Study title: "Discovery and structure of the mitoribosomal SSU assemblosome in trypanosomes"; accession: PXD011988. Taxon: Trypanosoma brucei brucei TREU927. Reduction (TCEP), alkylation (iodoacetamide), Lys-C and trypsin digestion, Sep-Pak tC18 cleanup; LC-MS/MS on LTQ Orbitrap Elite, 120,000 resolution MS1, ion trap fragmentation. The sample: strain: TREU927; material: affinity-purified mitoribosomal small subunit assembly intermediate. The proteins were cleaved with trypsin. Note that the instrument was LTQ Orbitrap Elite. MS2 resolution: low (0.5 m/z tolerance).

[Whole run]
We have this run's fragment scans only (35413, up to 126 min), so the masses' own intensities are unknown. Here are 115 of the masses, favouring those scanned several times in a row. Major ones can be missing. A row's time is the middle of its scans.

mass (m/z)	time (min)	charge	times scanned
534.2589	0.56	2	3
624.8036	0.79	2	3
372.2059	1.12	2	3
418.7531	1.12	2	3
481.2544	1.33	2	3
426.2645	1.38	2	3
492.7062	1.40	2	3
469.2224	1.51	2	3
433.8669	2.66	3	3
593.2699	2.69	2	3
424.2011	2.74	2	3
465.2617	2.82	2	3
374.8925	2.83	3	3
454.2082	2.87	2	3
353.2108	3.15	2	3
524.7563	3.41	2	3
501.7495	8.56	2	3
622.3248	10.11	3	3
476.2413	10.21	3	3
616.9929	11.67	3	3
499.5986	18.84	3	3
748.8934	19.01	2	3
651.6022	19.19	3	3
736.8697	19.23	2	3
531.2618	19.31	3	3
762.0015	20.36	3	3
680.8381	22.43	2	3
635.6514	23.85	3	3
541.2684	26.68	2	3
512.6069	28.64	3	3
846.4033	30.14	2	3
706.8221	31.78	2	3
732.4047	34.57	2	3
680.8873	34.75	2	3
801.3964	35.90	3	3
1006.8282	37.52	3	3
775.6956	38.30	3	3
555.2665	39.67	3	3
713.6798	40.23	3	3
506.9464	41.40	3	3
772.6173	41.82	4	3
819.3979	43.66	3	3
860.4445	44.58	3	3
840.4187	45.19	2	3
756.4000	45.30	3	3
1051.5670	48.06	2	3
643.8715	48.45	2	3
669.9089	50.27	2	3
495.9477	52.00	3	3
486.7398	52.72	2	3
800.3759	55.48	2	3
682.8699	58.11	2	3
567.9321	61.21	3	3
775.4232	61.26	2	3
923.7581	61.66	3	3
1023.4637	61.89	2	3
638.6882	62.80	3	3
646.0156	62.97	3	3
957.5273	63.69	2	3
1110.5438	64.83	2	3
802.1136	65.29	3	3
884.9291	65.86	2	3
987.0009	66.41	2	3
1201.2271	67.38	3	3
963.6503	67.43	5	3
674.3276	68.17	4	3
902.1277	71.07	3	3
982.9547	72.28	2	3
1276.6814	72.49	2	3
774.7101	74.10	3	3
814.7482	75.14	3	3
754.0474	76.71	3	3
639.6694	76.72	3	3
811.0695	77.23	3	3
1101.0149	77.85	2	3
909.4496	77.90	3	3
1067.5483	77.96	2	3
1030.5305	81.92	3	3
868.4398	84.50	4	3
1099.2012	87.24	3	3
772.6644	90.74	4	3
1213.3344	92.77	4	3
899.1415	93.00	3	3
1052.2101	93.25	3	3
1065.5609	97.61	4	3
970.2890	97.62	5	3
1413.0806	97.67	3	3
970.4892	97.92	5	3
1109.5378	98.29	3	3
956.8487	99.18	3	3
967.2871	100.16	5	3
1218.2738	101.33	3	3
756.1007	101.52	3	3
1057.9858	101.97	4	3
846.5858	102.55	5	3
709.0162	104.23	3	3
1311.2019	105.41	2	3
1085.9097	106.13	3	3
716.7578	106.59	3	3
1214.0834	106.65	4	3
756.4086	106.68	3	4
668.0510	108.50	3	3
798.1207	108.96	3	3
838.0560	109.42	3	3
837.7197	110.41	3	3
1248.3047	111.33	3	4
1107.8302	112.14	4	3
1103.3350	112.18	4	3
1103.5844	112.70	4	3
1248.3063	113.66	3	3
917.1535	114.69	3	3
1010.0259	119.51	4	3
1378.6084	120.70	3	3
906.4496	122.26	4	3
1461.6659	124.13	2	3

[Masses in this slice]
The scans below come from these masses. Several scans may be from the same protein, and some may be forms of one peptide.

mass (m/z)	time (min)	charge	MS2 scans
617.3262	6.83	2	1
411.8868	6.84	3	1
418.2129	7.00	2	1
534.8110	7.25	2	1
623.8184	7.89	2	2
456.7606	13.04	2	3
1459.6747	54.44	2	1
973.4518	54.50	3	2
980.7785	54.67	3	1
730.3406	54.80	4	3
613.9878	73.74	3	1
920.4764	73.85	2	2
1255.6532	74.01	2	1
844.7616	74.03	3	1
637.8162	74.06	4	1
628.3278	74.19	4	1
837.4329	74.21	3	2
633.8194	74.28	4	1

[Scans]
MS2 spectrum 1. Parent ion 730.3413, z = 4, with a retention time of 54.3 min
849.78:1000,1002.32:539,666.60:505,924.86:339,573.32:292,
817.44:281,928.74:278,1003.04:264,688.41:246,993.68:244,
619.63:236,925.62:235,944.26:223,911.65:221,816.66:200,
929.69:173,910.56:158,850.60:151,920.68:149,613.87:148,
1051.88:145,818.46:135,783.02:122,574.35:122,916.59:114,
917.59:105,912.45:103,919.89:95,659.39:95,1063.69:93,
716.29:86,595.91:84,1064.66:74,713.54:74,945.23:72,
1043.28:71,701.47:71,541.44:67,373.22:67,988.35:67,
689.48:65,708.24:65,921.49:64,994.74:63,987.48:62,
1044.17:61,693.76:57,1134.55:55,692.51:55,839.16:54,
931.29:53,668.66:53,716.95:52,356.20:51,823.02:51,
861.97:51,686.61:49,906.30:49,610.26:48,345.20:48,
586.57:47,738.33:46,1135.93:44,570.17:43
Annotated peaks: 573.32: y(5), 688.41: y(6) +D, 817.44: y(7) +E, 916.59: y(8) +V, 1063.69: y(9) +F, 1134.55: y(10) +A, 713.54: y(12)^2 +QY, 816.66: y(20)^3, 849.78: y(21)^3 +V, 911.65: y(22)^3 +W, 373.22: b(2) +WW, 595.91: b(13)^3, 928.74: b(14)^2 +A, 619.63: b(14)^3, 1002.32: b(15)^2 +F, 1051.88: b(16)^2 +V, 783.02: b(18)^3 +ED, 924.86: b(22)^3, 574.35: y(5) M+1, 689.48: y(6) M+1, 818.46: y(7) M+1, 1064.66: y(9) M+1
ID: WWVNEEHEFVHQYAFVEDPEVTK (confidence 99%)

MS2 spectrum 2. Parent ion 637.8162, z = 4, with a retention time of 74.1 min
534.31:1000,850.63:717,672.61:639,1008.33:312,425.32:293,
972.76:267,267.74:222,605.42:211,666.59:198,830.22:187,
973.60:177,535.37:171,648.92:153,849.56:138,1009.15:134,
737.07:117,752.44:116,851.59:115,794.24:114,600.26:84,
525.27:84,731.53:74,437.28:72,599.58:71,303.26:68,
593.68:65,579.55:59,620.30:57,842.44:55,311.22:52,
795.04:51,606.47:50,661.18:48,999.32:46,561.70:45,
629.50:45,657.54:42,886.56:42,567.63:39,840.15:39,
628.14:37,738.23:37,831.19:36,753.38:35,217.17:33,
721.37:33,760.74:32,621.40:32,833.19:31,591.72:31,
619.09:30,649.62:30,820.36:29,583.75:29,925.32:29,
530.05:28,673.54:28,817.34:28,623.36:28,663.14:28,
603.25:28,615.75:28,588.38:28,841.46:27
Annotated peaks: 437.28: y(3) +YVR, 534.31: y(4) +P, 267.74: y(4)^2, 605.42: y(5) +A, 752.44: y(6) +F, 849.56: y(7) +P, 425.32: y(7)^2, 794.24: b(12)^2, 850.63: b(13)^2 +L, 972.76: b(15)^2 +PF, 1008.33: b(16)^2 +A, 588.38: y(5)-NH3, 525.27: b(4)-H2O, 820.36: b(6)-H2O, 535.37: y(4) M+1, 606.47: y(5) M+1, 753.38: y(6) M+1
ID: ENIWKEPQQTFFLPFAPYVR, carrying a potassium ion in place of a proton (+37.956 Da) at an undetermined site (confidence 40%)

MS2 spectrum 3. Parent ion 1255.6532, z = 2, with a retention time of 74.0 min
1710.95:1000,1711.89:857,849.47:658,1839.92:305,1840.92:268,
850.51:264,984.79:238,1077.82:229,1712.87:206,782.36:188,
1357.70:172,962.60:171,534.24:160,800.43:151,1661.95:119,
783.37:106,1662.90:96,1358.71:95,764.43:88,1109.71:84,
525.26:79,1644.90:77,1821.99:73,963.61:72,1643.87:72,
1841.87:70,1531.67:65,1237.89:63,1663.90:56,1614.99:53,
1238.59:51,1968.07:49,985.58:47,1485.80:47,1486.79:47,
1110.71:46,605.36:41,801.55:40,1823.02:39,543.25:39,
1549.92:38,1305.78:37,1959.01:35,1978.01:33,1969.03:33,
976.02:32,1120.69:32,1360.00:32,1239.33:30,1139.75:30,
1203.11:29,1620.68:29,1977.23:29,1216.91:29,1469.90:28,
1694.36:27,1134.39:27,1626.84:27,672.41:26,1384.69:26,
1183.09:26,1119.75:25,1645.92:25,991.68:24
Annotated peaks: 534.24: y(4), 605.36: y(5) +A, 849.47: y(7) +PF, 962.60: y(8) +L, 1109.71: y(9) +F, 1357.70: y(11) +TF, 1485.80: y(12) +Q, 1710.95: y(14) +PQ, 1839.92: y(15) +E, 1968.07: y(16) +K, 984.79: y(16)^2, 1077.82: y(17)^2 +W, 1134.39: y(18)^2 +I, 543.25: b(4), 800.43: b(6) +KE, 1661.95: b(13), 1821.99: y(15)-H2O, 525.26: b(4)-H2O, 782.36: b(6)-H2O, 1384.69: b(11)-NH3, 1531.67: b(12)-NH3, 1643.87: b(13)-H2O, 1959.01: b(16)-H2O, 801.55: b(6) M+1, 850.51: y(7) M+1, 963.61: y(8) M+1, 1110.71: y(9) M+1, 1358.71: y(11) M+1, 1486.79: y(12) M+1, 1662.90: b(13) M+1, 1711.89: y(14) M+1, 1840.92: y(15) M+1, 1969.03: y(16) M+1
ID: ENIWKEPQQTFFLPFAPYVR (confidence 90%)

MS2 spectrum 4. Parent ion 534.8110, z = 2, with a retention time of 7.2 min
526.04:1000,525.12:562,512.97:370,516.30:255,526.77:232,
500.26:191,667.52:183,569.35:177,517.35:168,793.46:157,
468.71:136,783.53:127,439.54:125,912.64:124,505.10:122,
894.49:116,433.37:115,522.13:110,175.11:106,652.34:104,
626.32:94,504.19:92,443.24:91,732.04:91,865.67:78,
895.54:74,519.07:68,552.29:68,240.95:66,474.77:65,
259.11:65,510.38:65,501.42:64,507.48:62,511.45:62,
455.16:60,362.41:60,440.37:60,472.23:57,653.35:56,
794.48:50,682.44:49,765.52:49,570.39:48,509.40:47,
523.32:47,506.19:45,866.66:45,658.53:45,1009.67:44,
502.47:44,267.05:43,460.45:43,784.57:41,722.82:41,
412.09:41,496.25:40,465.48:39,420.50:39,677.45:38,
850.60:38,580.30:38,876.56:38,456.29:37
Annotated peaks: 175.11: y(1) +R, 569.35: y(5), 682.44: y(6) +L, 783.53: y(7) +T, 912.64: y(8) +E, 500.26: b(4), 793.46: b(7) +PPV, 894.49: b(8) +T, 259.11: y(2)-NH3, 552.29: y(5)-NH3, 580.30: b(5)-NH3, 677.45: b(6)-NH3, 876.56: b(8)-H2O, 526.04: p-H2O^2, 526.77: p-NH3^2, 501.42: b(4) M+1, 570.39: y(5) M+1, 784.57: y(7) M+1, 794.48: b(7) M+1
ID: RETLPPVTR (confidence 99%)

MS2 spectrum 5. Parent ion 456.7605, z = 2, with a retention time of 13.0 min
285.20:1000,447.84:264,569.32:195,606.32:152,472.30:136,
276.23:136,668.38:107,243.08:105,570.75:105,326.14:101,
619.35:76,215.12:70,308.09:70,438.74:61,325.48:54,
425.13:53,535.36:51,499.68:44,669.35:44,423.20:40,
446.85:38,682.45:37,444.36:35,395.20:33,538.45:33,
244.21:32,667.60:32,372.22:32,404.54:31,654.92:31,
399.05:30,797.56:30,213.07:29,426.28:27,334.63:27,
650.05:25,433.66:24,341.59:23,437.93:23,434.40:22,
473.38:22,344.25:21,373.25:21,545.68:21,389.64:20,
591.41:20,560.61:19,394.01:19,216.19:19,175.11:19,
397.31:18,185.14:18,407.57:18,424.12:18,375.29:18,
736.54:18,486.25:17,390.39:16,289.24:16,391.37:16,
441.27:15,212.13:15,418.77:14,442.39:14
Against scan 4, this peptide measures about 156.10 Da lighter. Shared peaks include that scan's y(5) and y(6). Moved by the same mass: scan 4's b(4) to 344.25 (b(3) here).
Annotated peaks: 276.23: y(2) +TR, 375.29: y(3) +V, 472.30: y(4) +P, 569.32: y(5) +P, 285.20: y(5)^2, 682.45: y(6) +L, 344.25: b(3) +ETL, 441.27: b(4) +P, 538.45: b(5) +P, 213.07: b(2)-H2O, 326.14: b(3)-H2O, 423.20: b(4)-H2O, 619.35: b(6)-H2O, 447.84: p-H2O^2, 473.38: y(4) M+1
ID: ETLPPVTR (confidence 99%)

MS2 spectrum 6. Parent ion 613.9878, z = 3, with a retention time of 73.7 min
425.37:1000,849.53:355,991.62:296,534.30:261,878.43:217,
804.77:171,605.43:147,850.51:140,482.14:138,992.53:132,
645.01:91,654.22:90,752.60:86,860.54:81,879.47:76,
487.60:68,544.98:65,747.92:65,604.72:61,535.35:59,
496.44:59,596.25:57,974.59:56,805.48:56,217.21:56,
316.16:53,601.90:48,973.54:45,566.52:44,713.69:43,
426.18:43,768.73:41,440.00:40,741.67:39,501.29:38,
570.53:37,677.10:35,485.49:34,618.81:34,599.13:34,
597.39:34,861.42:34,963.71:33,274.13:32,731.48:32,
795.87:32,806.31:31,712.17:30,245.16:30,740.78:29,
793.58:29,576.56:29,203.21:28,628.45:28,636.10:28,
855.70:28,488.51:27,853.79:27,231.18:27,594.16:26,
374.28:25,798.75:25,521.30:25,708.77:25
Compared with scan 3, this peptide measures about 670.35 Da lighter. Recurring here: scan 3's y(4), y(5) and y(7). Shifted by that mass: scan 3's b(13) to 991.62 (b(8) here).
Annotated peaks: 274.13: y(2) +VR, 534.30: y(4) +PY, 605.43: y(5) +A, 752.60: y(6) +F, 849.53: y(7) +P, 425.37: y(7)^2, 482.14: y(8)^2 +L, 731.48: b(6), 878.43: b(7) +F, 991.62: b(8) +L, 654.22: b(11)^2 +PFA, 860.54: b(7)-H2O, 645.01: b(11)-H2O^2, 535.35: y(4) M+1, 850.51: y(7) M+1, 861.42: b(7)-H2O M+1, 879.47: b(7) M+1, 992.53: b(8) M+1
ID: EPQQTFFLPFAPYVR (confidence 99%)

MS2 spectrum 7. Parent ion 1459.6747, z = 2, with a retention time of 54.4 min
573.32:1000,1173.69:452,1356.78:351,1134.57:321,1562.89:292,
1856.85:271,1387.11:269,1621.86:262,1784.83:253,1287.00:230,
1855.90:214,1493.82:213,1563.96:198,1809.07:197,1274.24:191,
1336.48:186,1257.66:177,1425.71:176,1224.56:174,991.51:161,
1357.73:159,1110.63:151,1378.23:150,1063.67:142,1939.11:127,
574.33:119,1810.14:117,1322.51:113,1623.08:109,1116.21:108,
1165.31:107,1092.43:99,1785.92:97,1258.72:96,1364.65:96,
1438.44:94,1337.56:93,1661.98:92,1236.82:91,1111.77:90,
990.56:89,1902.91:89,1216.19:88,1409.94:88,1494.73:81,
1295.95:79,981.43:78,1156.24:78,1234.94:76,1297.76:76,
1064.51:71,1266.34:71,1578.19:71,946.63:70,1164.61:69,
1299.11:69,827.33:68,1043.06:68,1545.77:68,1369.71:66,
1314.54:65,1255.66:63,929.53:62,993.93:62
The same neutral mass as scan 1, in a different charge state and at about the same time. Recurring here: scan 1's y(5), y(9) and y(10).
Annotated peaks: 573.32: y(5), 1063.67: y(9), 1134.57: y(10) +A, 1297.76: y(11) +Y, 1425.71: y(12) +Q, 1562.89: y(13) +H, 1661.98: y(14) +V, 1809.07: y(15) +F, 981.43: b(7), 1110.63: b(8) +E, 1257.66: b(9) +F, 1356.78: b(10) +V, 1493.82: b(11) +H, 1621.86: b(12) +Q, 1784.83: b(13) +Y, 1855.90: b(14) +A, 1116.21: b(17)^2 +FVE, 1173.69: b(18)^2 +D, 1545.77: y(13)-NH3, 827.33: b(6)-NH3, 1164.61: b(18)-H2O^2, 574.33: y(5) M+1, 1064.51: y(9) M+1, 1111.77: b(8) M+1, 1258.72: b(9) M+1, 1357.73: b(10) M+1, 1494.73: b(11) M+1, 1563.96: y(13) M+1, 1785.92: b(13) M+1, 1810.14: y(15) M+1, 1856.85: b(14) M+1
ID: WWVNEEHEFVHQYAFVEDPEVTK (confidence 99%)

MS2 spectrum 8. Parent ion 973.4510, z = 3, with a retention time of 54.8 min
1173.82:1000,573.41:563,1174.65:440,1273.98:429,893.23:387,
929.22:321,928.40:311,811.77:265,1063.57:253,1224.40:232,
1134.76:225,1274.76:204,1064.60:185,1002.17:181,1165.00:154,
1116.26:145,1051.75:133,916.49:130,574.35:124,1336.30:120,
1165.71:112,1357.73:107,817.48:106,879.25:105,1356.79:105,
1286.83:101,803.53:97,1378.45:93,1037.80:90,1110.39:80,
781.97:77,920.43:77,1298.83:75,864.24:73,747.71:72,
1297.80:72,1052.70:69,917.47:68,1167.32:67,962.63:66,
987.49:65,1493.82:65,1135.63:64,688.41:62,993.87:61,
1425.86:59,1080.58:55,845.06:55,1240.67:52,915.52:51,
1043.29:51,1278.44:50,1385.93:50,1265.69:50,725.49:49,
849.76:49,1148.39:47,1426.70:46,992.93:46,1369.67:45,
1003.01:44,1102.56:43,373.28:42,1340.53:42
The same neutral mass as scan 7, at another charge and at about the same time. Recurring here: scan 7's b(11), b(17)^2, b(18)^2, y(5), y(9), y(10), y(11) and y(12).
Annotated peaks: 573.41: y(5), 688.41: y(6) +D, 817.48: y(7) +E, 916.49: y(8) +V, 1063.57: y(9) +F, 1134.76: y(10) +A, 1297.80: y(11) +Y, 1425.86: y(12) +Q, 781.97: y(13)^2 +H, 1102.56: y(18)^2, 1167.32: y(19)^2 +E, 1224.40: y(20)^2 +N, 1273.98: y(21)^2 +V, 373.28: b(2) +WW, 1356.79: b(10), 1493.82: b(11) +H, 811.77: b(12)^2 +Q, 893.23: b(13)^2 +Y, 928.40: b(14)^2 +A, 1002.17: b(15)^2 +F, 1051.75: b(16)^2 +V, 1116.26: b(17)^2 +E, 1173.82: b(18)^2 +D, 1286.83: b(20)^2 +PE, 1336.30: b(21)^2 +V, 1357.73: y(22)-H2O^2, 1240.67: b(9)-NH3, 1165.00: b(18)-H2O^2 or b(18)-NH3^2, 574.35: y(5) M+1, 917.47: y(8) M+1, 1064.60: y(9) M+1, 1135.63: y(10) M+1, 1426.70: y(12) M+1
ID: WWVNEEHEFVHQYAFVEDPEVTK (confidence 99%)

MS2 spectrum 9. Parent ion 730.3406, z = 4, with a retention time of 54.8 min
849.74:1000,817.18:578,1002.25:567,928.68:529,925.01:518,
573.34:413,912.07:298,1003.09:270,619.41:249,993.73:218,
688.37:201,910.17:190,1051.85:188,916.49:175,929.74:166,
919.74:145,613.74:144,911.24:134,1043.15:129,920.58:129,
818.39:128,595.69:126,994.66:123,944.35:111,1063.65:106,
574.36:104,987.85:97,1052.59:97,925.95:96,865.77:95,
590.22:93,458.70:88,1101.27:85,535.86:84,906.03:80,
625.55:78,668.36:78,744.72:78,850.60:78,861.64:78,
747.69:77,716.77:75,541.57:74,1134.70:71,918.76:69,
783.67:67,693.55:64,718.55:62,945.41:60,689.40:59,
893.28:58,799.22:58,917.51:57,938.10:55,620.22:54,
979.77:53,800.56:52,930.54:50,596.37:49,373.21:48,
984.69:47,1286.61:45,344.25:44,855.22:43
Same neutral mass as scan 7, in a different charge state and at about the same time. The peaks in common include that scan's y(5), y(9) and y(10).
Annotated peaks: 573.34: y(5), 688.37: y(6) +D, 916.49: y(8) +VE, 458.70: y(8)^2, 1063.65: y(9) +F, 1134.70: y(10) +A, 849.74: y(21)^3, 373.21: b(2) +WW, 595.69: b(13)^3, 928.68: b(14)^2 +A, 619.41: b(14)^3, 1002.25: b(15)^2 +F, 1051.85: b(16)^2 +V, 1286.61: b(20)^2, 925.01: b(22)^3 +VT, 574.36: y(5) M+1, 689.40: y(6) M+1, 917.51: y(8) M+1
ID: WWVNEEHEFVHQYAFVEDPEVTK (confidence 99%)

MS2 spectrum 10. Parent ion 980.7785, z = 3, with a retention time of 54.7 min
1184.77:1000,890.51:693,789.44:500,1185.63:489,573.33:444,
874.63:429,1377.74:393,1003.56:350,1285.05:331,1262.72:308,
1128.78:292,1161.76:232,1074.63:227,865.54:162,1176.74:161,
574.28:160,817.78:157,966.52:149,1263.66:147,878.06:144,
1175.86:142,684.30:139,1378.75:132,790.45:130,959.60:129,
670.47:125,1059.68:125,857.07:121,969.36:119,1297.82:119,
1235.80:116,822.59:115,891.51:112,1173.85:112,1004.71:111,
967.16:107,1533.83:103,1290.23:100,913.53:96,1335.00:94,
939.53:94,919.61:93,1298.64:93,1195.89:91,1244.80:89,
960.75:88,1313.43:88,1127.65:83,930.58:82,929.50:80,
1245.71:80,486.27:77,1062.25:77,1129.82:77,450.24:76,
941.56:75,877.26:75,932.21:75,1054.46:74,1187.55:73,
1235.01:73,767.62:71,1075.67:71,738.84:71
Annotated peaks: 573.33: y(5), 1235.01: y(20)^2, 1285.05: y(21)^2 +V, 857.07: y(21)^3, 1377.74: y(22)^2 +W, 1003.56: b(7), 939.53: b(14)^2, 1184.77: b(18)^2, 932.21: b(22)^3, 670.47: y(6)-H2O, 930.58: b(14)-H2O^2, 1175.86: b(18)-H2O^2, 1297.82: y(11) or b(20)^2, 574.28: y(5) M+1, 1004.71: b(7) M+1
ID: WWVNEEHEFVHQYAFVEDPEVTK with a sodium ion in place of a proton (+21.982 Da); the site is not settled (confidence 40%)

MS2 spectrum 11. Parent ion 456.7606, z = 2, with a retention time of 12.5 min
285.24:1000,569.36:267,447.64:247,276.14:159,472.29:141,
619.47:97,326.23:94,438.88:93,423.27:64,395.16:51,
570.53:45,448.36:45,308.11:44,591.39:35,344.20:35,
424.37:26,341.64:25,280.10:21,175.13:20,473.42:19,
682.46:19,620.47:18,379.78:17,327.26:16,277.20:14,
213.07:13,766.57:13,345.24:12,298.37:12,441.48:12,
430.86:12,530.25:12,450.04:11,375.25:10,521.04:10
The same precursor as scan 5. Recurring here: scan 5's b(3), y(2), y(3), y(4), y(5) and y(5)^2.
Annotated peaks: 175.13: y(1) +R, 276.14: y(2) +T, 375.25: y(3) +V, 472.29: y(4) +P, 569.36: y(5) +P, 285.24: y(5)^2, 341.64: y(6)^2 +L, 344.20: b(3) +ETL, 326.23: b(3)-H2O, 423.27: b(4)-H2O, 619.47: b(6)-H2O, 447.64: p-H2O^2, 473.42: y(4) M+1, 570.53: y(5) M+1, 620.47: b(6)-H2O M+1
ID: ETLPPVTR (confidence 99%)

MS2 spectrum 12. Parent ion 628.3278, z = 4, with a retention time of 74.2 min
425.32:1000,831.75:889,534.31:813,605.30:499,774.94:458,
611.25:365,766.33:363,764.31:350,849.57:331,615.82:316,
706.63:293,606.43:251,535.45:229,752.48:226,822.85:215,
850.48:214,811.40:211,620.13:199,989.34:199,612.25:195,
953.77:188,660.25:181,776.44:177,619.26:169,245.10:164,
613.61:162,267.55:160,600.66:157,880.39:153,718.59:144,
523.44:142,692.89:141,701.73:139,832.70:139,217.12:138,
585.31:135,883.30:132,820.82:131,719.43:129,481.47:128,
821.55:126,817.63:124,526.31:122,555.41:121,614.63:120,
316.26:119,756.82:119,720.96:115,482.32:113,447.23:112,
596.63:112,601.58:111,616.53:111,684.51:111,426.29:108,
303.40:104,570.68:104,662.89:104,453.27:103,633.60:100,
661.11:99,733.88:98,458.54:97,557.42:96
The same neutral mass as scan 3, at another charge and at about the same time. Recurring here: that scan's y(4), y(5) and y(7).
Annotated peaks: 534.31: y(4), 605.30: y(5) +A, 303.40: y(5)^2, 752.48: y(6) +F, 849.57: y(7) +P, 425.32: y(7)^2, 774.94: b(12)^2, 831.75: b(13)^2 +L, 953.77: b(15)^2 +PF, 989.34: b(16)^2 +A, 526.31: b(4)-NH3, 880.39: b(7)-NH3 or b(14)^2, 535.45: y(4) M+1, 606.43: y(5) M+1, 850.48: y(7) M+1
ID: ENIWKEPQQTFFLPFAPYVR (confidence 90%)

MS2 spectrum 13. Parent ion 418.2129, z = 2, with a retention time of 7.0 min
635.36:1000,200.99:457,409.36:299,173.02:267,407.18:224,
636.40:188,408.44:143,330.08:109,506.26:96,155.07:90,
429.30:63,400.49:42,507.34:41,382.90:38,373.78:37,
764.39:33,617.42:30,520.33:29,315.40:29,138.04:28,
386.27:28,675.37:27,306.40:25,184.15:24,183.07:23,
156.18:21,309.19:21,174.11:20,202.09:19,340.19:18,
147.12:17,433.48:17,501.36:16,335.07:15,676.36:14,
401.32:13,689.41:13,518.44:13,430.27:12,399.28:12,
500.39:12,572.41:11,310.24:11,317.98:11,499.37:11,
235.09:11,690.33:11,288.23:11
Annotated peaks: 407.18: y(3) +PYK, 506.26: y(4) +V, 635.36: y(5) +E, 764.39: y(6) +E, 382.90: y(6)^2, 200.99: b(2) +AE, 330.08: b(3) +E, 429.30: b(4) +V, 617.42: y(5)-H2O, 309.19: y(5)-H2O^2, 373.78: y(6)-H2O^2, 183.07: b(2)-H2O, 173.02: a(2), 409.36: p-H2O^2, 430.27: b(4) M+1, 507.34: y(4) M+1, 636.40: y(5) M+1
ID: AEEVPYK (confidence 99%)

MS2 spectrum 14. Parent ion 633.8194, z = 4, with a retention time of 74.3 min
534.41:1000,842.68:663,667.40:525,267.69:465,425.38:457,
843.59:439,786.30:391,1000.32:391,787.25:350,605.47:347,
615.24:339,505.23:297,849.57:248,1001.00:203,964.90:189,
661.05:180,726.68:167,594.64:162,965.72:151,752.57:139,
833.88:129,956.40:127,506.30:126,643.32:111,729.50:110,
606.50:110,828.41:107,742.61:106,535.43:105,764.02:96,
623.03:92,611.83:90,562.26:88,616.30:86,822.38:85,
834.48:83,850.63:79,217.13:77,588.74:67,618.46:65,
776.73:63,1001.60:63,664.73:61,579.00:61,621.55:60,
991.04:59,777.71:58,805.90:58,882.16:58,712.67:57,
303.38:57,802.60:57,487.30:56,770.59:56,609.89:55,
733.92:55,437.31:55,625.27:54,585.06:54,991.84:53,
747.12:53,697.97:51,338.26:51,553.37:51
Against scan 3, this peptide measures about 21.96 Da heavier. Shared peaks include that scan's y(4), y(5) and y(7). Moved by the same mass: scan 3's b(6) to 822.38.
Annotated peaks: 437.31: y(3) +YVR, 534.41: y(4) +P, 267.69: y(4)^2, 605.47: y(5) +A, 303.38: y(5)^2, 752.57: y(6) +F, 849.57: y(7) +P, 425.38: y(7)^2, 764.02: y(18)^3, 822.38: b(6), 712.67: b(11)^2, 786.30: b(12)^2 +F, 842.68: b(13)^2 +L, 964.90: b(15)^2 +PF, 1000.32: b(16)^2 +A, 535.43: y(4) M+1, 606.50: y(5) M+1, 850.63: y(7) M+1
ID: ENIWKEPQQTFFLPFAPYVR + a sodium ion in place of a proton (+21.982 Da) (site open) (confidence 90%)

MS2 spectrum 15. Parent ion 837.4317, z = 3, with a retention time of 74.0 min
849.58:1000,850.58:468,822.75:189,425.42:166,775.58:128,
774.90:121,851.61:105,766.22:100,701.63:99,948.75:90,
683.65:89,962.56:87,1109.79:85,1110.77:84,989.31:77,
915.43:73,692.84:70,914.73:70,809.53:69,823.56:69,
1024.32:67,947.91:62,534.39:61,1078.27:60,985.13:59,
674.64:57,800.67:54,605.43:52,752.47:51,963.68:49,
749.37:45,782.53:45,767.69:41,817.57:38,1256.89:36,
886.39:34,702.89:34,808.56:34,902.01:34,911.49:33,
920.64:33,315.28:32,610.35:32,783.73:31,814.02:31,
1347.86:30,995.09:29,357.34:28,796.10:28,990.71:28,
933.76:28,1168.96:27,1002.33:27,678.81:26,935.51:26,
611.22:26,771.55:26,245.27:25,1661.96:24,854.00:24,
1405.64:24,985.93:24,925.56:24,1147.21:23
The same neutral mass as scan 12, in a different charge state and at about the same time. Recurring here: that scan's b(12)^2, b(16)^2, y(4), y(5), y(6), y(7) and y(7)^2.
Annotated peaks: 534.39: y(4), 605.43: y(5) +A, 752.47: y(6) +F, 849.58: y(7) +P, 425.42: y(7)^2, 962.56: y(8) +L, 1109.79: y(9) +F, 1256.89: y(10) +F, 920.64: y(15)^2, 357.34: b(3) +ENI, 800.67: b(6) +WKE, 701.63: b(11)^2, 774.90: b(12)^2 +F, 1661.96: b(13) +L, 989.31: b(16)^2 +PFA, 1168.96: b(19)^2 +PYV, 782.53: b(6)-H2O, 766.22: b(12)-H2O^2, 822.75: b(13)-H2O^2, 850.58: y(7) M+1, 963.68: y(8) M+1
ID: ENIWKEPQQTFFLPFAPYVR (confidence 99%)

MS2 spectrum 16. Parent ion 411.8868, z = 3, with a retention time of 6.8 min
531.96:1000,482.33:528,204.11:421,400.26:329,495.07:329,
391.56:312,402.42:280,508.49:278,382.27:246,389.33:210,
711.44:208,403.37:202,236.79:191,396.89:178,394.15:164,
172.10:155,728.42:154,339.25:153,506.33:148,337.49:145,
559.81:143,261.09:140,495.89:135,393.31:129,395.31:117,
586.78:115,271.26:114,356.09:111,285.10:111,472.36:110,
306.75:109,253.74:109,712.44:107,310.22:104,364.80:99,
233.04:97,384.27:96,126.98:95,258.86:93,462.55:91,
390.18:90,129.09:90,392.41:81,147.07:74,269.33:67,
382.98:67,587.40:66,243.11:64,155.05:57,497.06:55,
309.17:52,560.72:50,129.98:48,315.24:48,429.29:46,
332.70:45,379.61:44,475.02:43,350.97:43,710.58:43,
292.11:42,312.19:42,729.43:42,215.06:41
Compared with scan 13, this peptide measures about 398.23 Da heavier. The peaks in common include that scan's y(4) and y(6)^2. Moved by the same mass: that scan's b(3) to 728.42 (b(7) here).
Annotated peaks: 147.07: y(1) +K, 310.22: y(2) +Y, 204.11: y(3)^2 +P, 506.33: y(4) +V, 382.98: y(6)^2 +EE, 482.33: y(8)^2 +KA, 531.96: y(9)^2 +V, 172.10: b(2) +GN, 271.26: b(3) +V, 728.42: b(7), 364.80: b(7)^2, 129.09: y(1)-H2O, 389.33: y(3)-H2O, 155.05: b(2)-NH3, 382.27: b(4)-NH3, 243.11: a(3), 729.43: b(7) M+1
ID: GNVKAEEVPYK (confidence 99%)

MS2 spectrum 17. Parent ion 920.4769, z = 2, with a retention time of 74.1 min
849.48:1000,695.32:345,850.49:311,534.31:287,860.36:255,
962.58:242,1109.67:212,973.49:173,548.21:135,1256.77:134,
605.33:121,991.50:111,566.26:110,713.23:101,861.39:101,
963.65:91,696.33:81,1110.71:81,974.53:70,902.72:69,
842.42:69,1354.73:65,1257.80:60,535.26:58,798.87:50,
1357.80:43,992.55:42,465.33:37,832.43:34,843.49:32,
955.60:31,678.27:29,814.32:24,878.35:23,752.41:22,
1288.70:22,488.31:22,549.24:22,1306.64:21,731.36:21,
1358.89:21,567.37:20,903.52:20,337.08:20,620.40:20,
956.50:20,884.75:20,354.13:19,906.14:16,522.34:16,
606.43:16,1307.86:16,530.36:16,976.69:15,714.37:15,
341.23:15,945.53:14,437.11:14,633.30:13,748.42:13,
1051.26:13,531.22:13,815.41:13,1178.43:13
Same neutral mass as scan 6, at another charge and at about the same time. Shared peaks include that scan's b(6), b(7), b(8), y(4), y(5), y(6) and y(7).
Annotated peaks: 534.31: y(4), 605.33: y(5) +A, 752.41: y(6) +F, 849.48: y(7) +P, 962.58: y(8) +L, 1109.67: y(9) +F, 1256.77: y(10) +F, 1357.80: y(11) +T, 731.36: b(6), 878.35: b(7) +F, 991.50: b(8) +L, 1306.64: b(11) +PFA, 832.43: y(7)-NH3, 337.08: b(3)-H2O, 465.33: b(4)-H2O, 566.26: b(5)-H2O, 713.23: b(6)-H2O, 860.36: b(7)-H2O, 973.49: b(8)-H2O, 1288.70: b(11)-H2O, 535.26: y(4) M+1, 606.43: y(5) M+1, 850.49: y(7) M+1, 963.65: y(8) M+1, 992.55: b(8) M+1, 1110.71: y(9) M+1, 1257.80: y(10) M+1, 1358.89: y(11) M+1
ID: EPQQTFFLPFAPYVR (confidence 99%)

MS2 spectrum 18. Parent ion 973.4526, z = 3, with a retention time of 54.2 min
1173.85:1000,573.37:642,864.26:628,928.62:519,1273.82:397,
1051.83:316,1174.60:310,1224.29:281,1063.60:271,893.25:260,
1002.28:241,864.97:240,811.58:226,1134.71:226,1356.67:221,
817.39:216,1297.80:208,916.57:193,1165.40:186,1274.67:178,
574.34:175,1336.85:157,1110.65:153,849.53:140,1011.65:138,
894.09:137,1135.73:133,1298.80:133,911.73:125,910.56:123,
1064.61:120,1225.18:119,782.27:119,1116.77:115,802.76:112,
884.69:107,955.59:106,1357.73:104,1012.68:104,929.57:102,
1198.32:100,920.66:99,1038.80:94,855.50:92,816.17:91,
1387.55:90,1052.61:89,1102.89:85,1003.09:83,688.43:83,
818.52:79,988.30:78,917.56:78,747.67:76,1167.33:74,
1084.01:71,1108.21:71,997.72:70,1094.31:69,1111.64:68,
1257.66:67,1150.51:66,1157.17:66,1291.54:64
The same neutral mass as scan 1, in a different charge state and at about the same time. Shared peaks include that scan's b(15)^2, b(16)^2, y(5), y(6), y(7), y(8), y(9) and y(10).
Annotated peaks: 573.37: y(5), 688.43: y(6) +D, 817.39: y(7) +E, 916.57: y(8) +V, 1063.60: y(9) +F, 1134.71: y(10) +A, 1297.80: y(11) +Y, 782.27: y(13)^2 +HQ, 1102.89: y(18)^2, 1167.33: y(19)^2 +E, 1224.29: y(20)^2 +N, 1273.82: y(21)^2 +V, 1110.65: b(8), 1257.66: b(9) +F, 1356.67: b(10) +V, 747.67: b(11)^2 +H, 811.58: b(12)^2 +Q, 893.25: b(13)^2 +Y, 928.62: b(14)^2 +A, 1002.28: b(15)^2 +F, 1051.83: b(16)^2 +V, 1173.85: b(18)^2 +ED, 574.34: y(5) M+1, 818.52: y(7) M+1, 917.56: y(8) M+1, 1064.61: y(9) M+1, 1111.64: b(8) M+1, 1135.73: y(10) M+1, 1298.80: y(11) M+1, 1357.73: b(10) M+1
ID: WWVNEEHEFVHQYAFVEDPEVTK (confidence 99%)

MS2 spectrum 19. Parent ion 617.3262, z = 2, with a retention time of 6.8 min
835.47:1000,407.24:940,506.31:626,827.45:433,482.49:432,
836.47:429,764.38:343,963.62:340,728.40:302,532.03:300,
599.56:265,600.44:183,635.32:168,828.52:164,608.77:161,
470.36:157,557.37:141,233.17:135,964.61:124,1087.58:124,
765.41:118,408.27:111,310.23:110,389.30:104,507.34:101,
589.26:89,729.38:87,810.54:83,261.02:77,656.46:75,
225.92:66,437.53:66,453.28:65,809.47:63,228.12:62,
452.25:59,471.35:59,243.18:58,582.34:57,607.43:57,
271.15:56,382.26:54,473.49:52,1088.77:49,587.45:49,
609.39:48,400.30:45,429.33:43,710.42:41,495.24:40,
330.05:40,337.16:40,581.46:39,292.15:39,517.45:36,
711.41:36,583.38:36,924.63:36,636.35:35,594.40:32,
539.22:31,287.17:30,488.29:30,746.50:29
Same neutral mass as scan 16, in a different charge state and at about the same time. Shared peaks include scan 16's b(3), b(7), y(2), y(4), y(8)^2 and y(9)^2.
Annotated peaks: 310.23: y(2) +YK, 407.24: y(3) +P, 506.31: y(4) +V, 635.32: y(5) +E, 764.38: y(6) +E, 835.47: y(7) +A, 963.62: y(8) +K, 482.49: y(8)^2, 532.03: y(9)^2 +V, 271.15: b(3) +GNV, 470.36: b(5) +KA, 728.40: b(7) +EE, 827.45: b(8) +V, 924.63: b(9) +P, 1087.58: b(10) +Y, 292.15: y(2)-H2O, 389.30: y(3)-H2O, 488.29: y(4)-H2O, 746.50: y(6)-H2O, 382.26: b(4)-NH3, 452.25: b(5)-H2O, 453.28: b(5)-NH3, 581.46: b(6)-H2O, 582.34: b(6)-NH3, 710.42: b(7)-H2O, 809.47: b(8)-H2O, 810.54: b(8)-NH3, 243.18: a(3), 408.27: y(3) M+1, 471.35: b(5) M+1, 507.34: y(4) M+1, 636.35: y(5) M+1, 729.38: b(7) M+1, 765.41: y(6) M+1, 828.52: b(8) M+1, 836.47: y(7) M+1, 964.61: y(8) M+1, 1088.77: b(10) M+1
ID: GNVKAEEVPYK (confidence 99%)

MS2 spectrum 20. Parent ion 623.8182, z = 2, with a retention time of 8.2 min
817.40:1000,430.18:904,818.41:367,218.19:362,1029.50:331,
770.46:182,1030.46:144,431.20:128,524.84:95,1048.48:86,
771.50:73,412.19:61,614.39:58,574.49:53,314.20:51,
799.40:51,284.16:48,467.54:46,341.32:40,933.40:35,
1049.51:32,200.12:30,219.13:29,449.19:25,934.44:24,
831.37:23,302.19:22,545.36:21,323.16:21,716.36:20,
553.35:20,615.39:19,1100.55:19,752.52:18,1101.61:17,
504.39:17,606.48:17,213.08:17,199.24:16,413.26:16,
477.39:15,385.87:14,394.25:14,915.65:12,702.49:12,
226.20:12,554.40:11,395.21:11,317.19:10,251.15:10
Annotated peaks: 218.19: y(2) +AK, 430.18: y(4) +PD, 545.36: y(5) +D, 770.46: y(7) +PK, 933.40: y(8) +Y, 467.54: y(8)^2, 1048.48: y(9) +D, 524.84: y(9)^2, 314.20: b(3) +VVD, 817.40: b(7), 1029.50: b(9) +PD, 1100.55: b(10) +A, 200.12: y(2)-H2O, 412.19: y(4)-H2O, 799.40: b(7)-H2O, 449.19: a(4), 431.20: y(4) M+1, 771.50: y(7) M+1, 818.41: b(7) M+1, 934.44: y(8) M+1, 1049.51: y(9) M+1
ID: VVDYPKDPDAK (confidence 99%)

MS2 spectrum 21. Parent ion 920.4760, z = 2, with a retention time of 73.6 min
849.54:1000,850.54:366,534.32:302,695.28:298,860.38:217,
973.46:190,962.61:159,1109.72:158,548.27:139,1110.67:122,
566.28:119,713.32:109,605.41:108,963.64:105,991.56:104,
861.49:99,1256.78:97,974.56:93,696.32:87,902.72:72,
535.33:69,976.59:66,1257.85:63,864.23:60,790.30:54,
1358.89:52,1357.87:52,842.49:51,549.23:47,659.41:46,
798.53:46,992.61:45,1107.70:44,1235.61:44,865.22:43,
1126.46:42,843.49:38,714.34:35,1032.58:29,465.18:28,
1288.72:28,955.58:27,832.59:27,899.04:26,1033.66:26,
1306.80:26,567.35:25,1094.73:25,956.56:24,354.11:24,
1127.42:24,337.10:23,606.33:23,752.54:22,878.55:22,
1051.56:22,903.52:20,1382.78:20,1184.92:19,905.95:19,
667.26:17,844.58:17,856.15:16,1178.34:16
The same precursor as scan 17. Recurring here: scan 17's y(4), y(5), y(6), y(7), y(8), y(9), y(10) and y(11).
Annotated peaks: 534.32: y(4), 605.41: y(5) +A, 752.54: y(6) +F, 849.54: y(7) +P, 962.61: y(8) +L, 1109.72: y(9) +F, 1256.78: y(10) +F, 1357.87: y(11) +T, 878.55: b(7), 991.56: b(8) +L, 1235.61: b(10) +PF, 1306.80: b(11) +A, 832.59: y(7)-NH3, 465.18: b(4)-H2O, 566.28: b(5)-H2O, 713.32: b(6)-H2O, 860.38: b(7)-H2O, 973.46: b(8)-H2O, 1288.72: b(11)-H2O, 535.33: y(4) M+1, 606.33: y(5) M+1, 850.54: y(7) M+1, 963.64: y(8) M+1, 992.61: b(8) M+1, 1110.67: y(9) M+1, 1257.85: y(10) M+1, 1358.89: y(11) M+1
ID: EPQQTFFLPFAPYVR (confidence 99%)

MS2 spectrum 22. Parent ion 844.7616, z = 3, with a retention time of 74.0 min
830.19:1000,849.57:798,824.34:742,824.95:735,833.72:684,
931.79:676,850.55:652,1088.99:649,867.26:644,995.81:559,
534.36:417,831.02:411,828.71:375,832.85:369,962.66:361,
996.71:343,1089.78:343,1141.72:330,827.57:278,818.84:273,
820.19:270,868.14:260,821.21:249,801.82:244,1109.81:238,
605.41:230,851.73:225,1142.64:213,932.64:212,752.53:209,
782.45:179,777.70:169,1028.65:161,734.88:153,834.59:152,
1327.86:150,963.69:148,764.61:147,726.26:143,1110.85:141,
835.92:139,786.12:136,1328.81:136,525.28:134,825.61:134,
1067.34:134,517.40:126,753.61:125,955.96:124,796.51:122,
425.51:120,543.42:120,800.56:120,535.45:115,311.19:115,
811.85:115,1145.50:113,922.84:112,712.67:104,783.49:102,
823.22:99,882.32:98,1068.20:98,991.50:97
Annotated peaks: no assignments
ID: unknown

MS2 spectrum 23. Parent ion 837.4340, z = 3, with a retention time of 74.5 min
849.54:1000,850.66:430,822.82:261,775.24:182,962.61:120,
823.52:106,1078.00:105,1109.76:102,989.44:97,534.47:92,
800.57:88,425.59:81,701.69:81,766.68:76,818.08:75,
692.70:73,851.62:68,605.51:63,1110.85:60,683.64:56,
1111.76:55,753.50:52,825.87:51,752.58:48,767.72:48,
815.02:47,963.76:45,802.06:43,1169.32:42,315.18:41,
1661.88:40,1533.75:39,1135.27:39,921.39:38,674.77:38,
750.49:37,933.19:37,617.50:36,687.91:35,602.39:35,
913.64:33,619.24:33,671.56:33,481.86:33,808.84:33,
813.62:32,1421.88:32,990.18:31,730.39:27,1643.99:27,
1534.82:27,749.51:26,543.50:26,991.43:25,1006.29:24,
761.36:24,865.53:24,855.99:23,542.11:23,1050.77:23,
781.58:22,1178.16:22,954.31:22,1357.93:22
Same neutral mass as scan 12, at another charge and at about the same time. Recurring here: that scan's b(12)^2, b(16)^2, y(4), y(5), y(6), y(7) and y(7)^2.
Annotated peaks: 534.47: y(4), 605.51: y(5) +A, 752.58: y(6) +F, 849.54: y(7) +P, 425.59: y(7)^2, 962.61: y(8) +L, 1109.76: y(9) +F, 1357.93: y(11) +TF, 1078.00: y(17)^2, 543.50: b(4), 671.56: b(5) +K, 800.57: b(6) +E, 701.69: b(11)^2, 775.24: b(12)^2 +F, 1661.88: b(13) +L, 989.44: b(16)^2 +PFA, 1643.99: b(13)-H2O, 822.82: b(13)-H2O^2, 850.66: y(7) M+1, 963.76: y(8) M+1, 1110.85: y(9) M+1
ID: ENIWKEPQQTFFLPFAPYVR (confidence 99%)

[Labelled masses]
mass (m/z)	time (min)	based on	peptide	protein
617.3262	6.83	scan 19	GNVKAEEVPYK	Uncharacterized protein (Q389K3)
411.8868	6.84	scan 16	GNVKAEEVPYK	Uncharacterized protein (Q389K3)
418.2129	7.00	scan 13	AEEVPYK	Uncharacterized protein (Q389K3)
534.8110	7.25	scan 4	RETLPPVTR	Uncharacterized protein (Q389K3)
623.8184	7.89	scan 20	VVDYPKDPDAK	Uncharacterized protein (Q389K3)
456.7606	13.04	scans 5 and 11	ETLPPVTR	Uncharacterized protein (Q389K3)
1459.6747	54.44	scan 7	WWVNEEHEFVHQYAFVEDPEVTK	Uncharacterized protein (Q389K3)
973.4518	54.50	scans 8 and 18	WWVNEEHEFVHQYAFVEDPEVTK	Uncharacterized protein (Q389K3)
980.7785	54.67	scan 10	WWVNEEHEFVHQYAFVEDPEVTK plus a sodium ion in place of a proton (+21.982 Da), site not determined (only a guess)	Uncharacterized protein (Q389K3), if the peptide is right
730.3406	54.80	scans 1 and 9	WWVNEEHEFVHQYAFVEDPEVTK	Uncharacterized protein (Q389K3)
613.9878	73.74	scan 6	EPQQTFFLPFAPYVR	Uncharacterized protein (Q389K3)
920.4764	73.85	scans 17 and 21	EPQQTFFLPFAPYVR	Uncharacterized protein (Q389K3)
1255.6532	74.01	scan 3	ENIWKEPQQTFFLPFAPYVR	Uncharacterized protein (Q389K3)
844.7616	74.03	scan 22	unknown	-
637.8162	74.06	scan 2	ENIWKEPQQTFFLPFAPYVR with a potassium ion in place of a proton (+37.956 Da) (unlocalised) (only a guess)	Uncharacterized protein (Q389K3), if the peptide is right
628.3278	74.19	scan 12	ENIWKEPQQTFFLPFAPYVR	Uncharacterized protein (Q389K3)
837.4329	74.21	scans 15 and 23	ENIWKEPQQTFFLPFAPYVR	Uncharacterized protein (Q389K3)
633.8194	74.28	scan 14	ENIWKEPQQTFFLPFAPYVR + a sodium ion in place of a proton (+21.982 Da) (site open)	Uncharacterized protein (Q389K3)

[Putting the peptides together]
- Scans 1, 3, 4, 5, 6, 7, 8, 9, 11, 12, 13, 14, 15, 16, 17, 18, 19, 20, 21 and 23: 8 peptides of Uncharacterized protein (Tb10.26.0585, Q389K3). These scans cover residues 42-52, 56-78 and 81-120 of its 146 residues. Scans 2 and 10 may belong here too.